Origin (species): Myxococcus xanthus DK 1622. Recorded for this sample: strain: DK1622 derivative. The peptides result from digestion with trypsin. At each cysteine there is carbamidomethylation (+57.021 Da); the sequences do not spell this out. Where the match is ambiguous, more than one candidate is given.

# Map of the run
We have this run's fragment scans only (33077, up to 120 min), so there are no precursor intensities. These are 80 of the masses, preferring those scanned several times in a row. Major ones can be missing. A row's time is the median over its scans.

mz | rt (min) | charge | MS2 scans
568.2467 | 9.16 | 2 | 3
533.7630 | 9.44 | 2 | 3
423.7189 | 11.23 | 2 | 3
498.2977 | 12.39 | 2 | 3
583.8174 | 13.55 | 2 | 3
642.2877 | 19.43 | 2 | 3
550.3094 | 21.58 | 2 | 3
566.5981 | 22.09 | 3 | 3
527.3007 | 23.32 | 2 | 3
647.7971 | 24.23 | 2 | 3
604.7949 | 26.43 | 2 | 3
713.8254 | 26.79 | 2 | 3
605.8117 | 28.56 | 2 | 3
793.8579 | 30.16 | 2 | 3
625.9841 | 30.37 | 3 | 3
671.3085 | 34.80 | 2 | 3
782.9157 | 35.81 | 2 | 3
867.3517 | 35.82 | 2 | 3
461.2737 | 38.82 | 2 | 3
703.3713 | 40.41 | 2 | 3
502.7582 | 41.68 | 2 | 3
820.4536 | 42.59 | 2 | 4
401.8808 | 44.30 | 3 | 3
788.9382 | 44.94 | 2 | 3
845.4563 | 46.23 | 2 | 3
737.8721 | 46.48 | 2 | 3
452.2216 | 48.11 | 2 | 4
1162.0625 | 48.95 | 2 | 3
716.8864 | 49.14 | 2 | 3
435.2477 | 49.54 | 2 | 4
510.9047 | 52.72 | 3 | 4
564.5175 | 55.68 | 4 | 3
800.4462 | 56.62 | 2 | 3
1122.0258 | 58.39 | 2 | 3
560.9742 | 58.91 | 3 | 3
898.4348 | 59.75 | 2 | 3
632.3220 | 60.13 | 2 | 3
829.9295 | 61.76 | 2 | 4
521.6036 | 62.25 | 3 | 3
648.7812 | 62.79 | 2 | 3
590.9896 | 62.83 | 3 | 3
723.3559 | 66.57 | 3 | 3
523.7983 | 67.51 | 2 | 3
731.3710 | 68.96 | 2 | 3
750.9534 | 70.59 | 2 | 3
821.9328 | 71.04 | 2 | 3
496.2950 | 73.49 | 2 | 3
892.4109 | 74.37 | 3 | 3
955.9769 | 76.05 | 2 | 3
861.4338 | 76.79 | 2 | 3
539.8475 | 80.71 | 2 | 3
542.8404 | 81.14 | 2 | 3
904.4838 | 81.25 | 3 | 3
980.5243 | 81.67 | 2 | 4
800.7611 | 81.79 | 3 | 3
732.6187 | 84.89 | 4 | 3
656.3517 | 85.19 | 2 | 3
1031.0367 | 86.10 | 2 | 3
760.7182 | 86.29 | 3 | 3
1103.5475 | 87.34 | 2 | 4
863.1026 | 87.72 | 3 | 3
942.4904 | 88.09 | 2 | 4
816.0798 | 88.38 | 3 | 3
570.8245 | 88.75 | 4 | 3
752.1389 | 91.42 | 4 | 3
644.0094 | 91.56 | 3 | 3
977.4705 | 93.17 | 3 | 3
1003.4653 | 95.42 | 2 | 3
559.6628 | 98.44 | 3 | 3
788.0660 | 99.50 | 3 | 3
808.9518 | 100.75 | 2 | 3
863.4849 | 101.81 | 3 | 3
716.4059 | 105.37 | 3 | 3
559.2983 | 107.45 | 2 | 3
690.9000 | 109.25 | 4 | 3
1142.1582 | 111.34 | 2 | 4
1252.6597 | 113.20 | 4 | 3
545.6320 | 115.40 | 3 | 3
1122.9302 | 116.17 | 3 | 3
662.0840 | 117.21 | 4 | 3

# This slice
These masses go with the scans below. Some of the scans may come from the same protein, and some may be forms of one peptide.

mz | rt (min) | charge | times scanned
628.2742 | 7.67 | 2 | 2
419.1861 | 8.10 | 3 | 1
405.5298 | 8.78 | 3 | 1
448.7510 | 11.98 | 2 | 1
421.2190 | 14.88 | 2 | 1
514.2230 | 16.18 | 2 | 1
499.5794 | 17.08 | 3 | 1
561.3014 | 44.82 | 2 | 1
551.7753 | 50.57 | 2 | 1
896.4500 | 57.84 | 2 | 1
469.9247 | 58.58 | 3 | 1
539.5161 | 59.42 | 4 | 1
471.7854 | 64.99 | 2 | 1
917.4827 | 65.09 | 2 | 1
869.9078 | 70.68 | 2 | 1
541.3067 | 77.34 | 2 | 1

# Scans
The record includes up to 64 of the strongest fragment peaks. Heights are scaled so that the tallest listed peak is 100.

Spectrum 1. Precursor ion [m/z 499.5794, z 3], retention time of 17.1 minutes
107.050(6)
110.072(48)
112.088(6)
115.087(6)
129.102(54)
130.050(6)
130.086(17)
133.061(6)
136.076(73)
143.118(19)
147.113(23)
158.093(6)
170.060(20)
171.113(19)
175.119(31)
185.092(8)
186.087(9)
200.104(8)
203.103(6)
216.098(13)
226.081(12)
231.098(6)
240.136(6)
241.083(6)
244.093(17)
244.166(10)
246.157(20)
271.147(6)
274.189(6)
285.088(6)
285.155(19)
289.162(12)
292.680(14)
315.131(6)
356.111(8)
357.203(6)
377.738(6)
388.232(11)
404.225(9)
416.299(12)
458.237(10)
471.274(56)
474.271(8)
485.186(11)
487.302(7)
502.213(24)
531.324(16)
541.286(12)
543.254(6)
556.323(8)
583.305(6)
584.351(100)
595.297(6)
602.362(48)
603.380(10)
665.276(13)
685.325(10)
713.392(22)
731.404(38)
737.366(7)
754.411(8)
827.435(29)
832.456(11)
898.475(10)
Fragment assignments: 147.113 (y1+ +K); 416.299 (y3+ +RL); 531.324 (y4+ +D); 602.362 (y5+ +A); 731.404 (y6+ +E); 832.456 (y7+ +T); 502.213 (b4+); 665.276 (b5+ +Y); 129.102 (y1-H2O+); 130.086 (y1-NH3+); 584.351 (y5-H2O+); 292.680 (y5-H2O++); 713.392 (y6-H2O+); 357.203 (y6-H2O++); 240.136 (b2-H2O+); 185.092 (b3-H2O++); 485.186 (b4-NH3+); 203.103 (int. TE-CO); 231.098 (int. TE); 112.088 (immonium R-NH3); 136.076 (immonium Y)
Top hit: KEEDYTEADRLK
Match probability: 0.99
Another precursor seems to contribute: VANEPVVGGR, charge 2, m/z 499.27; its peaks: 171.113 (b2+); 175.119 (y1+); 285.155 (b3+); 289.162 (y3+); 388.232 (y4+); 827.435 (y8+); 898.475 (y9+)

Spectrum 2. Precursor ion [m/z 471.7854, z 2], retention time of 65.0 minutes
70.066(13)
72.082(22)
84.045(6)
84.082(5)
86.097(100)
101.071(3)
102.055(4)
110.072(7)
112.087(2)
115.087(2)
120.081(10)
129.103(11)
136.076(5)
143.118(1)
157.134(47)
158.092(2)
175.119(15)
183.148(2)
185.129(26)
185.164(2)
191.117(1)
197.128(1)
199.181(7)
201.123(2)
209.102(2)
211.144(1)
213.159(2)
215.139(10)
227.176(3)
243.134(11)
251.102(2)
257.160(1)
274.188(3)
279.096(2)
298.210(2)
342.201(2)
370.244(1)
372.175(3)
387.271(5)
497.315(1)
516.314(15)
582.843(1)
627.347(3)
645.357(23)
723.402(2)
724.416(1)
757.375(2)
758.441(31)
Fragment assignments: 175.119 (y1+ +R); 274.188 (y2+ +V); 387.271 (y3+ +L); 516.314 (y4+ +E); 645.357 (y5+ +E); 758.441 (y6+ +L); 185.129 (b2+ +AL); 298.210 (b3+ +L); 158.092 (y1-NH3+); 257.160 (y2-NH3+); 370.244 (y3-NH3+); 627.347 (y5-H2O+); 157.134 (a2+); 185.164 (int. LV-CO); 199.181 (int. LL-CO); 213.159 (int. LV); 215.139 (int. LE-CO); 227.176 (int. LL); 243.134 (int. LE); 342.201 (int. ELV); 372.175 (int. LEE); 72.082 (immonium V); 84.045 (immonium E-H2O); 86.097 (immonium L/I); 102.055 (immonium E); 112.087 (immonium R-NH3)
Top hit: ALLEELVR
Match probability: 0.99

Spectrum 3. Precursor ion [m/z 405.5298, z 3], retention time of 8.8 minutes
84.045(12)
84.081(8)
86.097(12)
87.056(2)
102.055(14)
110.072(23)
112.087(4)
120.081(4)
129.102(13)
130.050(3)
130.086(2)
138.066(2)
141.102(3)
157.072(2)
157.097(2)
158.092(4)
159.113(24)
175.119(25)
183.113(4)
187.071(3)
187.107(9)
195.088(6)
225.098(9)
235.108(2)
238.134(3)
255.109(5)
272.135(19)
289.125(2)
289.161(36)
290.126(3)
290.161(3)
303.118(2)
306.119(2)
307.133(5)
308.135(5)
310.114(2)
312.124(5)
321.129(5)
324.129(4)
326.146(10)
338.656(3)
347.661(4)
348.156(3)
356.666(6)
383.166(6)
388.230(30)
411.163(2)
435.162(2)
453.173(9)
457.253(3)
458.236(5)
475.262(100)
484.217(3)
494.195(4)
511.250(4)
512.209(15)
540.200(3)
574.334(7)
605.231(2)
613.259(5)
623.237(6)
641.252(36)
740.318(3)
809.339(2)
Fragment assignments: 175.119 (y1+ +R); 289.161 (y2+ +N); 388.230 (y3+ +V); 475.262 (y4+ +S); 238.134 (y4++); 574.334 (y5+ +V); 326.146 (b3+ +TSH); 383.166 (b4+ +G); 512.209 (b5+ +E); 641.252 (b6+ +E); 321.129 (b6++); 740.318 (b7+ +V); 158.092 (y1-NH3+); 272.135 (y2-NH3+); 457.253 (y4-H2O+); 458.236 (y4-NH3+); 308.135 (b3-H2O+); 494.195 (b5-H2O+); 623.237 (b6-H2O+); 312.124 (b6-H2O++); 809.339 (b8-H2O+); 484.217 (a5+); 613.259 (a6+); 159.113 (int. VS-CO); 187.071 (int. GE); 187.107 (int. VS); 195.088 (int. HG); 225.098 (int. SH); 306.119 (int. HGE-H2O); 324.129 (int. HGE); 411.163 (int. SHGE); 453.173 (int. HGEE); 84.045 (immonium E-H2O); 87.056 (immonium N); 102.055 (immonium E); 110.072 (immonium H); 112.087 (immonium R-NH3)
Top hit: TSHGEEVSVNR
Match probability: 0.99

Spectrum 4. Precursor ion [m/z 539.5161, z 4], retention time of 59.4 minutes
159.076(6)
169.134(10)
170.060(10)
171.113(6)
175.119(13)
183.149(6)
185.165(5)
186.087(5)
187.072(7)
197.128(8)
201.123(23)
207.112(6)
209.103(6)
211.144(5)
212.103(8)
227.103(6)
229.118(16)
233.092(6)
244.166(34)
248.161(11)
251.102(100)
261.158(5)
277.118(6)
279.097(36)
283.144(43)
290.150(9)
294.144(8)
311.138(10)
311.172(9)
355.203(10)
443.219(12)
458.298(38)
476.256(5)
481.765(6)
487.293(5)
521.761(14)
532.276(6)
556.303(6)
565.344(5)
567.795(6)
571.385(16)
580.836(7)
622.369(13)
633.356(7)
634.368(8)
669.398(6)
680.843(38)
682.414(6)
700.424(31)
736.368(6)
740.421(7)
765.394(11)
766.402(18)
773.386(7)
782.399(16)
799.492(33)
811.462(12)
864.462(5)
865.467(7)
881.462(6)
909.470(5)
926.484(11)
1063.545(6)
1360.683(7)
Fragment assignments: 175.119 (y1+ +R); 443.219 (y3+ +HM); 556.303 (y4+ +I); 740.421 (y6+ +AL); 811.462 (y7+ +A); 926.484 (y8+ +D); 1063.545 (y9+ +H); 532.276 (y9++); 567.795 (y10++ +A); 1360.683 (y12+ +PE); 680.843 (y12++); 773.386 (y14++ +GQ); 311.138 (b2+ +FY); 909.470 (y8-NH3+); 736.368 (y13-NH3++); 283.144 (a2+)
Top hit: FYADLGQPEAHDAALIHMR
Match probability: 0.99

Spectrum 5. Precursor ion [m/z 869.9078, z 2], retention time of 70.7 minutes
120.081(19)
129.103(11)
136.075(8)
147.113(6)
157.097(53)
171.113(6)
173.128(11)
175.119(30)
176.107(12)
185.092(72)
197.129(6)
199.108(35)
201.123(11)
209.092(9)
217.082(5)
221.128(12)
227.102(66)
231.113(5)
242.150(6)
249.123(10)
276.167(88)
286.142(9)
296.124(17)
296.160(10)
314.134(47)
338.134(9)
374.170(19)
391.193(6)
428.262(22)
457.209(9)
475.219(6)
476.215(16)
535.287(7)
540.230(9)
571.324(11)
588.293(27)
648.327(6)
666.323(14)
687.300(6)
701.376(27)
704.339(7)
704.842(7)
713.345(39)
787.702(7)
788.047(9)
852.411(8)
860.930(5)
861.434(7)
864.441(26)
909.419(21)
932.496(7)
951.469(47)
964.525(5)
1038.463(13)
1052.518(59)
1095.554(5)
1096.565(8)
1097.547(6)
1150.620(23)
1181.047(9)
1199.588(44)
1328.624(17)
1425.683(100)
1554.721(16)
Fragment assignments: 175.119 (y1+ +R); 428.262 (y4+ +GPV); 588.293 (y5+ +C); 701.376 (y6+ +L); 864.441 (y7+ +Y); 951.469 (y8+ +S); 1052.518 (y9+ +T); 1199.588 (y10+ +F); 1328.624 (y11+ +E); 1425.683 (y12+ +P); 713.345 (y12++); 1554.721 (y13+ +E); 185.092 (b2+ +SP); 314.134 (b3+ +E); 540.230 (b5+ +PE); 687.300 (b6+ +F); 704.339 (y12-H2O++); 296.124 (b3-H2O+); 157.097 (a2+); 286.142 (a3+); 197.129 (int. PV); 199.108 (int. PE-CO); 209.092 (int. PE-H2O); 227.102 (int. PE); 374.170 (int. PEF); 475.219 (int. PEFT); 120.081 (immonium F); 136.075 (immonium Y); 704.842 (y12-H2O++ isotope)
Top hit: SPEPEFTSYLCGPVR
Match probability: 0.99
Another precursor seems to contribute: FTPPTPAASKDEESLEGWGFADTR, charge 3, m/z 870.41; its peaks: 249.123 (b2+); 276.167 (y2+); 391.193 (y3+); 666.323 (y6+); 909.419 (y8+); 1038.463 (y9+)

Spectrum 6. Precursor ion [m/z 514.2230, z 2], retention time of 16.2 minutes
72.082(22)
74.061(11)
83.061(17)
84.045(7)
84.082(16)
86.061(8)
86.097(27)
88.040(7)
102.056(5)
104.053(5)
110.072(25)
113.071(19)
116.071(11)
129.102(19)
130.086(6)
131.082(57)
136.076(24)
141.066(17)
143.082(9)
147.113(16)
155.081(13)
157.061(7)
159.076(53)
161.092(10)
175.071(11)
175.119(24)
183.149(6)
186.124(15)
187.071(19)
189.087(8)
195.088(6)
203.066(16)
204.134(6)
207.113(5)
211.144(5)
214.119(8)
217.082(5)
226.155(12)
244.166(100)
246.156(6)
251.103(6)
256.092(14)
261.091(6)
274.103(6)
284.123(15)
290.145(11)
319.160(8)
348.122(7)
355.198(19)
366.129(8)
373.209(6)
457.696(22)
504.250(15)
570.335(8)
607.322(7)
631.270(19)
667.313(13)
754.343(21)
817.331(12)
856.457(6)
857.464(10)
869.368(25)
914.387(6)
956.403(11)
Fragment assignments: 147.113 (y1+ +K); 244.166 (y2+ +P); 373.209 (y3+ +E); 504.250 (y4+ +M); 667.313 (y5+ +Y); 754.343 (y6+ +S); 869.368 (y7+ +D); 956.403 (y8+ +S); 159.076 (b2+ +AS); 274.103 (b3+ +D); 129.102 (y1-H2O+); 130.086 (y1-NH3+); 226.155 (y2-H2O+); 355.198 (y3-H2O+); 141.066 (b2-H2O+); 256.092 (b3-H2O+); 131.082 (a2+); 175.071 (int. SD-CO); 203.066 (int. SD); 251.103 (int. SY); 261.091 (int. ME); 348.122 (int. DSY-H2O); 366.129 (int. DSY); 84.045 (immonium E-H2O); 84.082 (immonium K-NH3); 88.040 (immonium D); 102.056 (immonium E); 104.053 (immonium M); 136.076 (immonium Y)
Top hit: ASDSYMEPK
Match probability: 0.99

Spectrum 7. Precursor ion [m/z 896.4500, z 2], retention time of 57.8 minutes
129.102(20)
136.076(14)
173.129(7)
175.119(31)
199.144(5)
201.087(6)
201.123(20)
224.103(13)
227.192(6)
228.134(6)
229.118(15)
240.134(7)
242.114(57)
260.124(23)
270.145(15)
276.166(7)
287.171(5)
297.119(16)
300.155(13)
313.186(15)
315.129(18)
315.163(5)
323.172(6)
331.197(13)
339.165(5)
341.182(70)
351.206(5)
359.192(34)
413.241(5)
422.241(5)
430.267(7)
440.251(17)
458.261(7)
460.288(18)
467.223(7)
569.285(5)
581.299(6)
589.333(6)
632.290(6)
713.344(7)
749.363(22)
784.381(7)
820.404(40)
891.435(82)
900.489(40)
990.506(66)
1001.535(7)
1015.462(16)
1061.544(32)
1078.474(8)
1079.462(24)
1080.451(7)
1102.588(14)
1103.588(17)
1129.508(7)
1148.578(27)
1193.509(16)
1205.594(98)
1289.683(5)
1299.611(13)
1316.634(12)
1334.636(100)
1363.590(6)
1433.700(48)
Fragment assignments: 175.119 (y1+ +R); 276.166 (y2+ +T); 460.288 (y4+ +AL); 589.333 (y5+ +E); 749.363 (y6+ +C); 820.404 (y7+ +A); 891.435 (y8+ +A); 990.506 (y9+ +V); 1061.544 (y10+ +A); 1148.578 (y11+ +S); 1205.594 (y12+ +G); 1334.636 (y13+ +E); 1433.700 (y14+ +V); 260.124 (b3+ +AST); 359.192 (b4+ +V); 458.261 (b5+ +V); 1316.634 (y13-H2O+); 242.114 (b3-H2O+); 341.182 (b4-H2O+); 440.251 (b5-H2O+); 713.344 (b8-H2O+); 784.381 (b9-H2O+); 331.197 (a4+); 430.267 (a5+); 173.129 (int. TV-CO); 199.144 (int. VV); 201.087 (int. EA); 201.123 (int. TV); 229.118 (int. VE); 313.186 (int. AVAA)
Top hit: ASTVVEGSAVAACEALTR
Match probability: 0.99

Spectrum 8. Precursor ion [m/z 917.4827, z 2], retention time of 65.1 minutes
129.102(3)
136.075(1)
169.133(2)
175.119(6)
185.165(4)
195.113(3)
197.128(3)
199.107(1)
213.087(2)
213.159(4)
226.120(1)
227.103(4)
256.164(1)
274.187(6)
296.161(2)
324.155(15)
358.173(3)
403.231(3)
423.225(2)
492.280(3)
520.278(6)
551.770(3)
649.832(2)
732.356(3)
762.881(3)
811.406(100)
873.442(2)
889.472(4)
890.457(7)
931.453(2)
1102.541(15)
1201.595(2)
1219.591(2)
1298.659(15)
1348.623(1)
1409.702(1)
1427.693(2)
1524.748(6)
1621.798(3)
Fragment assignments: 175.119 (y1+ +R); 274.187 (y2+ +V); 403.231 (y3+ +E); 890.457 (y8+); 1102.541 (y10+ +PD); 551.770 (y10++); 1201.595 (y11+ +V); 1298.659 (y12+ +P); 649.832 (y12++); 1427.693 (y13+ +E); 1524.748 (y14+ +P); 762.881 (y14++); 1621.798 (y15+ +P); 811.406 (y15++); 213.159 (b2+ +IV); 1409.702 (y13-H2O+); 185.165 (a2+); 169.133 (int. VP-CO); 195.113 (int. PP); 197.128 (int. VP); 199.107 (int. PE-CO); 213.087 (int. PD); 227.103 (int. PE); 324.155 (int. PPE); 423.225 (int. VPPE); 520.278 (int. PPEPV)
Top hit: IVPPEPVPDASTLDEVR
Match probability: 0.99

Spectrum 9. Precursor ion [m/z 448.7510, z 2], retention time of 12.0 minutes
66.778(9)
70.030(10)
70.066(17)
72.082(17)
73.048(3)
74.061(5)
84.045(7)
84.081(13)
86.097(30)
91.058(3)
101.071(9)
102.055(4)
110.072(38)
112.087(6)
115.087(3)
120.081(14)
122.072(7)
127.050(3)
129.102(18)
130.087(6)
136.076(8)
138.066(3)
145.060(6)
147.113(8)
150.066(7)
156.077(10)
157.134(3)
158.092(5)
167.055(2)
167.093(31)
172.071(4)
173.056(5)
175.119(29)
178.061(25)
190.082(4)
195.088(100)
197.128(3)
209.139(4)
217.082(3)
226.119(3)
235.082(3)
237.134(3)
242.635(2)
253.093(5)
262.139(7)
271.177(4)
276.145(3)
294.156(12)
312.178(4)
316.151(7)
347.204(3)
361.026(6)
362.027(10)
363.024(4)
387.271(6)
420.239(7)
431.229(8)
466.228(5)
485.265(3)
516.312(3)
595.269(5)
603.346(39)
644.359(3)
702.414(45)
Fragment assignments: 175.119 (y1+ +R); 387.271 (y3+ +VI); 516.312 (y4+ +E); 603.346 (y5+ +S); 702.414 (y6+ +V); 420.239 (y7++ +H); 195.088 (b2+ +GH); 294.156 (b3+ +V); 158.092 (y1-NH3+); 271.177 (y2-NH3+); 276.145 (b3-H2O+); 167.093 (a2+); 209.139 (int. HV-CO); 217.082 (int. SE); 237.134 (int. HV); 316.151 (int. VSE); 72.082 (immonium V); 84.045 (immonium E-H2O); 86.097 (immonium L/I); 102.055 (immonium E); 110.072 (immonium H); 112.087 (immonium R-NH3)
Top hit: GHVSEVIR
Match probability: 0.99

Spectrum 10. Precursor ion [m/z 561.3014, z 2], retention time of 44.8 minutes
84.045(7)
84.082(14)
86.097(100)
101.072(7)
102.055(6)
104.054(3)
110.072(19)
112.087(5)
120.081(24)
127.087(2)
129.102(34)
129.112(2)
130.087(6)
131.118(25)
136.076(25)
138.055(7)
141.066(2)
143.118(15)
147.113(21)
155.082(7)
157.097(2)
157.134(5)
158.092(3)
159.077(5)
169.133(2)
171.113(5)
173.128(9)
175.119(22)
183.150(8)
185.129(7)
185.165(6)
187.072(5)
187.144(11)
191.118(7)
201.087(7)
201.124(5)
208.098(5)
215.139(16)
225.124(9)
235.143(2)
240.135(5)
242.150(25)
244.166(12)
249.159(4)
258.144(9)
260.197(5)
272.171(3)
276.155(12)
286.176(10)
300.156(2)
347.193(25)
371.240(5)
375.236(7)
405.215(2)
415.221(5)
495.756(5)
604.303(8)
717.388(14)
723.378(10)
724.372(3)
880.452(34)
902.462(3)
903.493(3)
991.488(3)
Fragment assignments: 175.119 (y1+ +R); 375.236 (y3+ +SL); 604.303 (y5+ +ND); 717.388 (y6+ +L); 880.452 (y7+ +Y); 242.150 (b2+ +LQ); 405.215 (b3+ +Y); 158.092 (y1-NH3+); 991.488 (y8-NH3+); 495.756 (y8-H2O++); 225.124 (b2-NH3+); 84.045 (immonium Q-NH3); 86.097 (immonium L/I); 101.072 (immonium Q); 112.087 (immonium R-NH3); 136.076 (immonium Y)
Top hit: LQYLNDSLR
Match probability: 0.99

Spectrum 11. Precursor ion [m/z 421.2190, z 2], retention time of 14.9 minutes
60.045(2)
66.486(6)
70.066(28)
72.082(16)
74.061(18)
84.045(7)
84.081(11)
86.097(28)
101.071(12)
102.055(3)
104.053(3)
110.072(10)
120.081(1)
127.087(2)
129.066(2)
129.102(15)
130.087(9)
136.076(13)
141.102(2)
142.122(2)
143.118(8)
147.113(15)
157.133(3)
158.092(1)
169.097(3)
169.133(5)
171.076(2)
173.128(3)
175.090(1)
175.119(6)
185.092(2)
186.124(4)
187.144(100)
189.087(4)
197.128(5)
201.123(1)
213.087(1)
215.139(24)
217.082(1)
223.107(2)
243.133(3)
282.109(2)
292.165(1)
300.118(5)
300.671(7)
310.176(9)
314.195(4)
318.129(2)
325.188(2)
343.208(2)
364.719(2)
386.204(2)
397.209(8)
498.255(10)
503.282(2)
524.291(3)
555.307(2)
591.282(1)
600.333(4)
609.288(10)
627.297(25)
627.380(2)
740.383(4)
Fragment assignments: 147.113 (y1+ +K); 310.176 (y2+ +Y); 397.209 (y3+ +S); 498.255 (y4+ +T); 627.297 (y5+ +E); 740.383 (y6+ +L); 215.139 (b2+ +TL); 129.102 (y1-H2O+); 130.087 (y1-NH3+); 292.165 (y2-H2O+); 609.288 (y5-H2O+); 197.128 (b2-H2O+); 74.061 (a1+); 187.144 (a2+); 171.076 (int. TS-H2O); 189.087 (int. TS); 243.133 (int. LE); 300.118 (int. ETS-H2O); 318.129 (int. ETS); 60.045 (immonium S); 84.045 (immonium E-H2O); 84.081 (immonium K-NH3); 86.097 (immonium L/I); 102.055 (immonium E); 136.076 (immonium Y)
Top hit: TLETSYK
Match probability: 0.99

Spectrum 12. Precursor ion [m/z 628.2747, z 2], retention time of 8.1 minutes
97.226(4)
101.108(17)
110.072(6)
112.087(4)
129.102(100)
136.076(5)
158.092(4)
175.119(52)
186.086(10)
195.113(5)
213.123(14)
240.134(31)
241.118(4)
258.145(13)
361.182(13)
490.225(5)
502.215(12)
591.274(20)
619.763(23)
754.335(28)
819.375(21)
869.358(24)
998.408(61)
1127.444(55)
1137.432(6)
Against scan 1, the neutral mass is about 241.18 Da lighter. Shared peaks include scan 1's b4+. Shifted by that mass: scan 1's y3+ to 175.119 (y1+ here), y5+ to 361.182 (y3+ here), y6+ to 490.225 (y4+ here), y7+ to 591.274 (y5+ here).
Fragment assignments: 175.119 (y1+ +R); 361.182 (y3+ +AD); 490.225 (y4+ +E); 591.274 (y5+ +T); 754.335 (y6+ +Y); 869.358 (y7+ +D); 998.408 (y8+ +E); 1127.444 (y9+ +E); 258.145 (b2+ +KE); 502.215 (b4+ +ED); 158.092 (y1-NH3+); 240.134 (b2-H2O+); 241.118 (b2-NH3+); 101.108 (a1+); 619.763 (p-NH3++); 112.087 (immonium R-NH3); 136.076 (immonium Y)
Top hit: KEEDYTEADR
Match probability: 0.99

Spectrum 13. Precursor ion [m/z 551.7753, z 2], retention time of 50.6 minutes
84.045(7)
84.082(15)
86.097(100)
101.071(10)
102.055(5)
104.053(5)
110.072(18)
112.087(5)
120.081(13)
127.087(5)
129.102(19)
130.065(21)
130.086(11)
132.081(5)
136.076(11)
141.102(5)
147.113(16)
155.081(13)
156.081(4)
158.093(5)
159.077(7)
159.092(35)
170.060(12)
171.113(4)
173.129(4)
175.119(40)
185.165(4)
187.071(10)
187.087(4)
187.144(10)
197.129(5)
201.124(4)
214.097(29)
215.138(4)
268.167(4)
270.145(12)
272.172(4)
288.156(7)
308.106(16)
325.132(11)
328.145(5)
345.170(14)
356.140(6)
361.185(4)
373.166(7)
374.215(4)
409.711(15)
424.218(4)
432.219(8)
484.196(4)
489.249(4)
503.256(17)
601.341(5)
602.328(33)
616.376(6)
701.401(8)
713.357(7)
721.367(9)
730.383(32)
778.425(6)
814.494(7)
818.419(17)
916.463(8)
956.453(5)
Fragment assignments: 175.119 (y1+ +R); 361.185 (y3+ +AD); 432.219 (y4+ +A); 503.256 (y5+ +A); 602.328 (y6+ +V); 730.383 (y7+ +Q); 916.463 (y8+ +W); 373.166 (b2+ +WW); 158.093 (y1-NH3+); 713.357 (y7-NH3+); 484.196 (b3-NH3+); 345.170 (a2+); 84.045 (immonium Q-NH3); 101.071 (immonium Q); 112.087 (immonium R-NH3); 159.092 (immonium W)
Top hit: WWQVAAADR
Match probability: 0.99

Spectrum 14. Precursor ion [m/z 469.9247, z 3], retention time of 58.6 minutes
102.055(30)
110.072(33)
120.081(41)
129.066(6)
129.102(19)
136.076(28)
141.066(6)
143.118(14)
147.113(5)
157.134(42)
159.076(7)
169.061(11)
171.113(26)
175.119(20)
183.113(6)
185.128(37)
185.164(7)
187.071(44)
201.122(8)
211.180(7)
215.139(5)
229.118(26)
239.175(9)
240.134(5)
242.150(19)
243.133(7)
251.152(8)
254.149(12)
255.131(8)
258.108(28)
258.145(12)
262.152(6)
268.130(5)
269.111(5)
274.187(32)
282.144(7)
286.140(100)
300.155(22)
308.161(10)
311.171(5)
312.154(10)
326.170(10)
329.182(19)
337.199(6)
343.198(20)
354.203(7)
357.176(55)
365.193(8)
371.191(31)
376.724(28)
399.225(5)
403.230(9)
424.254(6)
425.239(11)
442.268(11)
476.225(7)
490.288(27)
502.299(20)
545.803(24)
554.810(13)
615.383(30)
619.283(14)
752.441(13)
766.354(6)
Fragment assignments: 175.119 (y1+ +R); 274.187 (y2+ +V); 403.230 (y3+ +E); 502.299 (y4+ +V); 615.383 (y5+ +L); 752.441 (y6+ +H); 376.724 (y6++); 490.288 (y9++ +GGL); 554.810 (y10++ +E); 187.071 (b2+ +EG); 300.155 (b3+ +L); 545.803 (y10-H2O++); 169.061 (b2-H2O+); 282.144 (b3-H2O+); 102.055 (a1+); 159.076 (a2+); 357.176 (int. GLEG); 365.193 (int. GGLH); 110.072 (immonium H)
Top hit: EGLEGGLHLVEVR
Match probability: 0.99

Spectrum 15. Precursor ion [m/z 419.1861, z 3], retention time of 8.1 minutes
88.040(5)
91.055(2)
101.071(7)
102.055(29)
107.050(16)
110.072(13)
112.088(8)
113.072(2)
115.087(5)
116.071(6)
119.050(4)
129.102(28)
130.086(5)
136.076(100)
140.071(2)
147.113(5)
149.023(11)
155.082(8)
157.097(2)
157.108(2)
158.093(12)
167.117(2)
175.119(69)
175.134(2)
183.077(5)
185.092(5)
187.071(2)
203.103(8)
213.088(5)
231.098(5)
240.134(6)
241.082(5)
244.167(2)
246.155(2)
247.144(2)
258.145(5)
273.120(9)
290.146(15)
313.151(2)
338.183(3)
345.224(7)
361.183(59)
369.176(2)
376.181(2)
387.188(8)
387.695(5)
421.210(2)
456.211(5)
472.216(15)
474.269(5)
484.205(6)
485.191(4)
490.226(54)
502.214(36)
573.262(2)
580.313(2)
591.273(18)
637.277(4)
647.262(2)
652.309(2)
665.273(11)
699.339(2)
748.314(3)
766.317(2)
The same neutral mass as scan 12, in a different charge state and at about the same time. Recurring here: scan 12's b2+, b4+, y1+, y3+, y4+ and y5+.
Fragment assignments: 175.119 (y1+ +R); 290.146 (y2+ +D); 361.183 (y3+ +A); 490.226 (y4+ +E); 591.273 (y5+ +T); 258.145 (b2+ +KE); 387.188 (b3+ +E); 502.214 (b4+ +D); 665.273 (b5+ +Y); 157.108 (y1-H2O+); 158.093 (y1-NH3+); 273.120 (y2-NH3+); 472.216 (y4-H2O+); 573.262 (y5-H2O+); 240.134 (b2-H2O+); 369.176 (b3-H2O+); 185.092 (b3-H2O++); 484.205 (b4-H2O+); 485.191 (b4-NH3+); 647.262 (b5-H2O+); 748.314 (b6-H2O+); 187.071 (int. AD); 203.103 (int. TE-CO); 213.088 (int. TE-H2O); 231.098 (int. TE); 88.040 (immonium D); 102.055 (immonium E); 112.088 (immonium R-NH3); 136.076 (immonium Y)
Top hit: KEEDYTEADR
Match probability: 0.99

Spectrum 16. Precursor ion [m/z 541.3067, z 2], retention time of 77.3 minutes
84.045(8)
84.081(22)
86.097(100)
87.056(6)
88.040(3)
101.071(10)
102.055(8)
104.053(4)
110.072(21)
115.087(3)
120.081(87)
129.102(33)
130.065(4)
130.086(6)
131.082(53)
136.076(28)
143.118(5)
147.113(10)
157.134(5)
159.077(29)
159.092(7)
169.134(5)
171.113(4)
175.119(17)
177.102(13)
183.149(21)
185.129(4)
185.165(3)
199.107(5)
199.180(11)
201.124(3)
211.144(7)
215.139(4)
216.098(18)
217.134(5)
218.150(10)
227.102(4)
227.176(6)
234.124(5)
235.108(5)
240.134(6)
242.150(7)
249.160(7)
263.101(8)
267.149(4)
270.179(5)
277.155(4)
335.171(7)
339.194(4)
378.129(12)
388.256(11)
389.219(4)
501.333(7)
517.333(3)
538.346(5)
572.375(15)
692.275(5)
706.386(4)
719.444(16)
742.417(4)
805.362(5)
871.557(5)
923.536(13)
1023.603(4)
Fragment assignments: 147.113 (y1+ +K); 218.150 (y2+ +A); 388.256 (y4+ +GL); 572.375 (y6+ +AL); 719.444 (y7+ +F); 923.536 (y9+ +GF); 159.077 (b2+ +SA); 216.098 (b3+ +G); 129.102 (y1-H2O+); 130.086 (y1-NH3+); 201.124 (y2-NH3+); 131.082 (a2+); 143.118 (int. LG-CO); 157.134 (int. AL-CO); 171.113 (int. LG); 185.129 (int. AL); 242.150 (int. ALG); 389.219 (int. FALG); 84.081 (immonium K-NH3); 86.097 (immonium L/I); 120.081 (immonium F)
Top hit: SAGFFALGLAK
Match probability: 0.99

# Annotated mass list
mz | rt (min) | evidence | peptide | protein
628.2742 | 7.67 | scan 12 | KEEDYTEADR | LarA-like N-terminal domain-containing protein (Q1DC42)
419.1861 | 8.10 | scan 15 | KEEDYTEADR | LarA-like N-terminal domain-containing protein (Q1DC42)
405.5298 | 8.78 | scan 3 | TSHGEEVSVNR | LarA-like N-terminal domain-containing protein (Q1DC42)
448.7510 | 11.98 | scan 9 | GHVSEVIR | FAD-binding monooxygenase, PheA/TfdB family (Q1D6J6)
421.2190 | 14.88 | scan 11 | TLETSYK | LarA-like N-terminal domain-containing protein (Q1DC42)
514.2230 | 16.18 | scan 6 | ASDSYMEPK | LarA-like N-terminal domain-containing protein (Q1DC42)
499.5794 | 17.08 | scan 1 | KEEDYTEADRLK | LarA-like N-terminal domain-containing protein (Q1DC42)
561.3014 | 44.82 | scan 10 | LQYLNDSLR | FAD-binding monooxygenase, PheA/TfdB family (Q1D6J6)
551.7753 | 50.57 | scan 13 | WWQVAAADR | FAD-binding monooxygenase, PheA/TfdB family (Q1D6J6)
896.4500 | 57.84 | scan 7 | ASTVVEGSAVAACEALTR | menD
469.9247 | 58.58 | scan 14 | EGLEGGLHLVEVR | menD
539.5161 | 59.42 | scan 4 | FYADLGQPEAHDAALIHMR | menD
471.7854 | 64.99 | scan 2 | ALLEELVR | menD
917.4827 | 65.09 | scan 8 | IVPPEPVPDASTLDEVR | menD
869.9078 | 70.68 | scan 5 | SPEPEFTSYLCGPVR | FAD-binding monooxygenase, PheA/TfdB family (Q1D6J6)
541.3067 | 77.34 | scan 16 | SAGFFALGLAK | menD

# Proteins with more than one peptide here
- Scans 1, 3, 6, 11, 12 and 15: 5 peptides of LarA-like N-terminal domain-containing protein (MXAN_1529, Q1DC42). These scans cover residues 176-186, 232-240, 283-294 and 338-344 of its 536 residues.
- Scans 2, 4, 7, 8, 14 and 16: 6 peptides of 2-succinyl-5-enolpyruvyl-6-hydroxy-3-cyclohexene-1-carboxylate synthase (menD, Q1D6K1). These scans cover residues 14-21, 58-68, 133-151, 207-223, 337-354 and 550-562 of its 589 residues.
- Scans 5, 9, 10 and 13: 4 peptides of FAD-binding monooxygenase, PheA/TfdB family (MXAN_3533, Q1D6J6). These scans cover residues 76-84, 199-213, 336-343 and 462-470 of its 541 residues.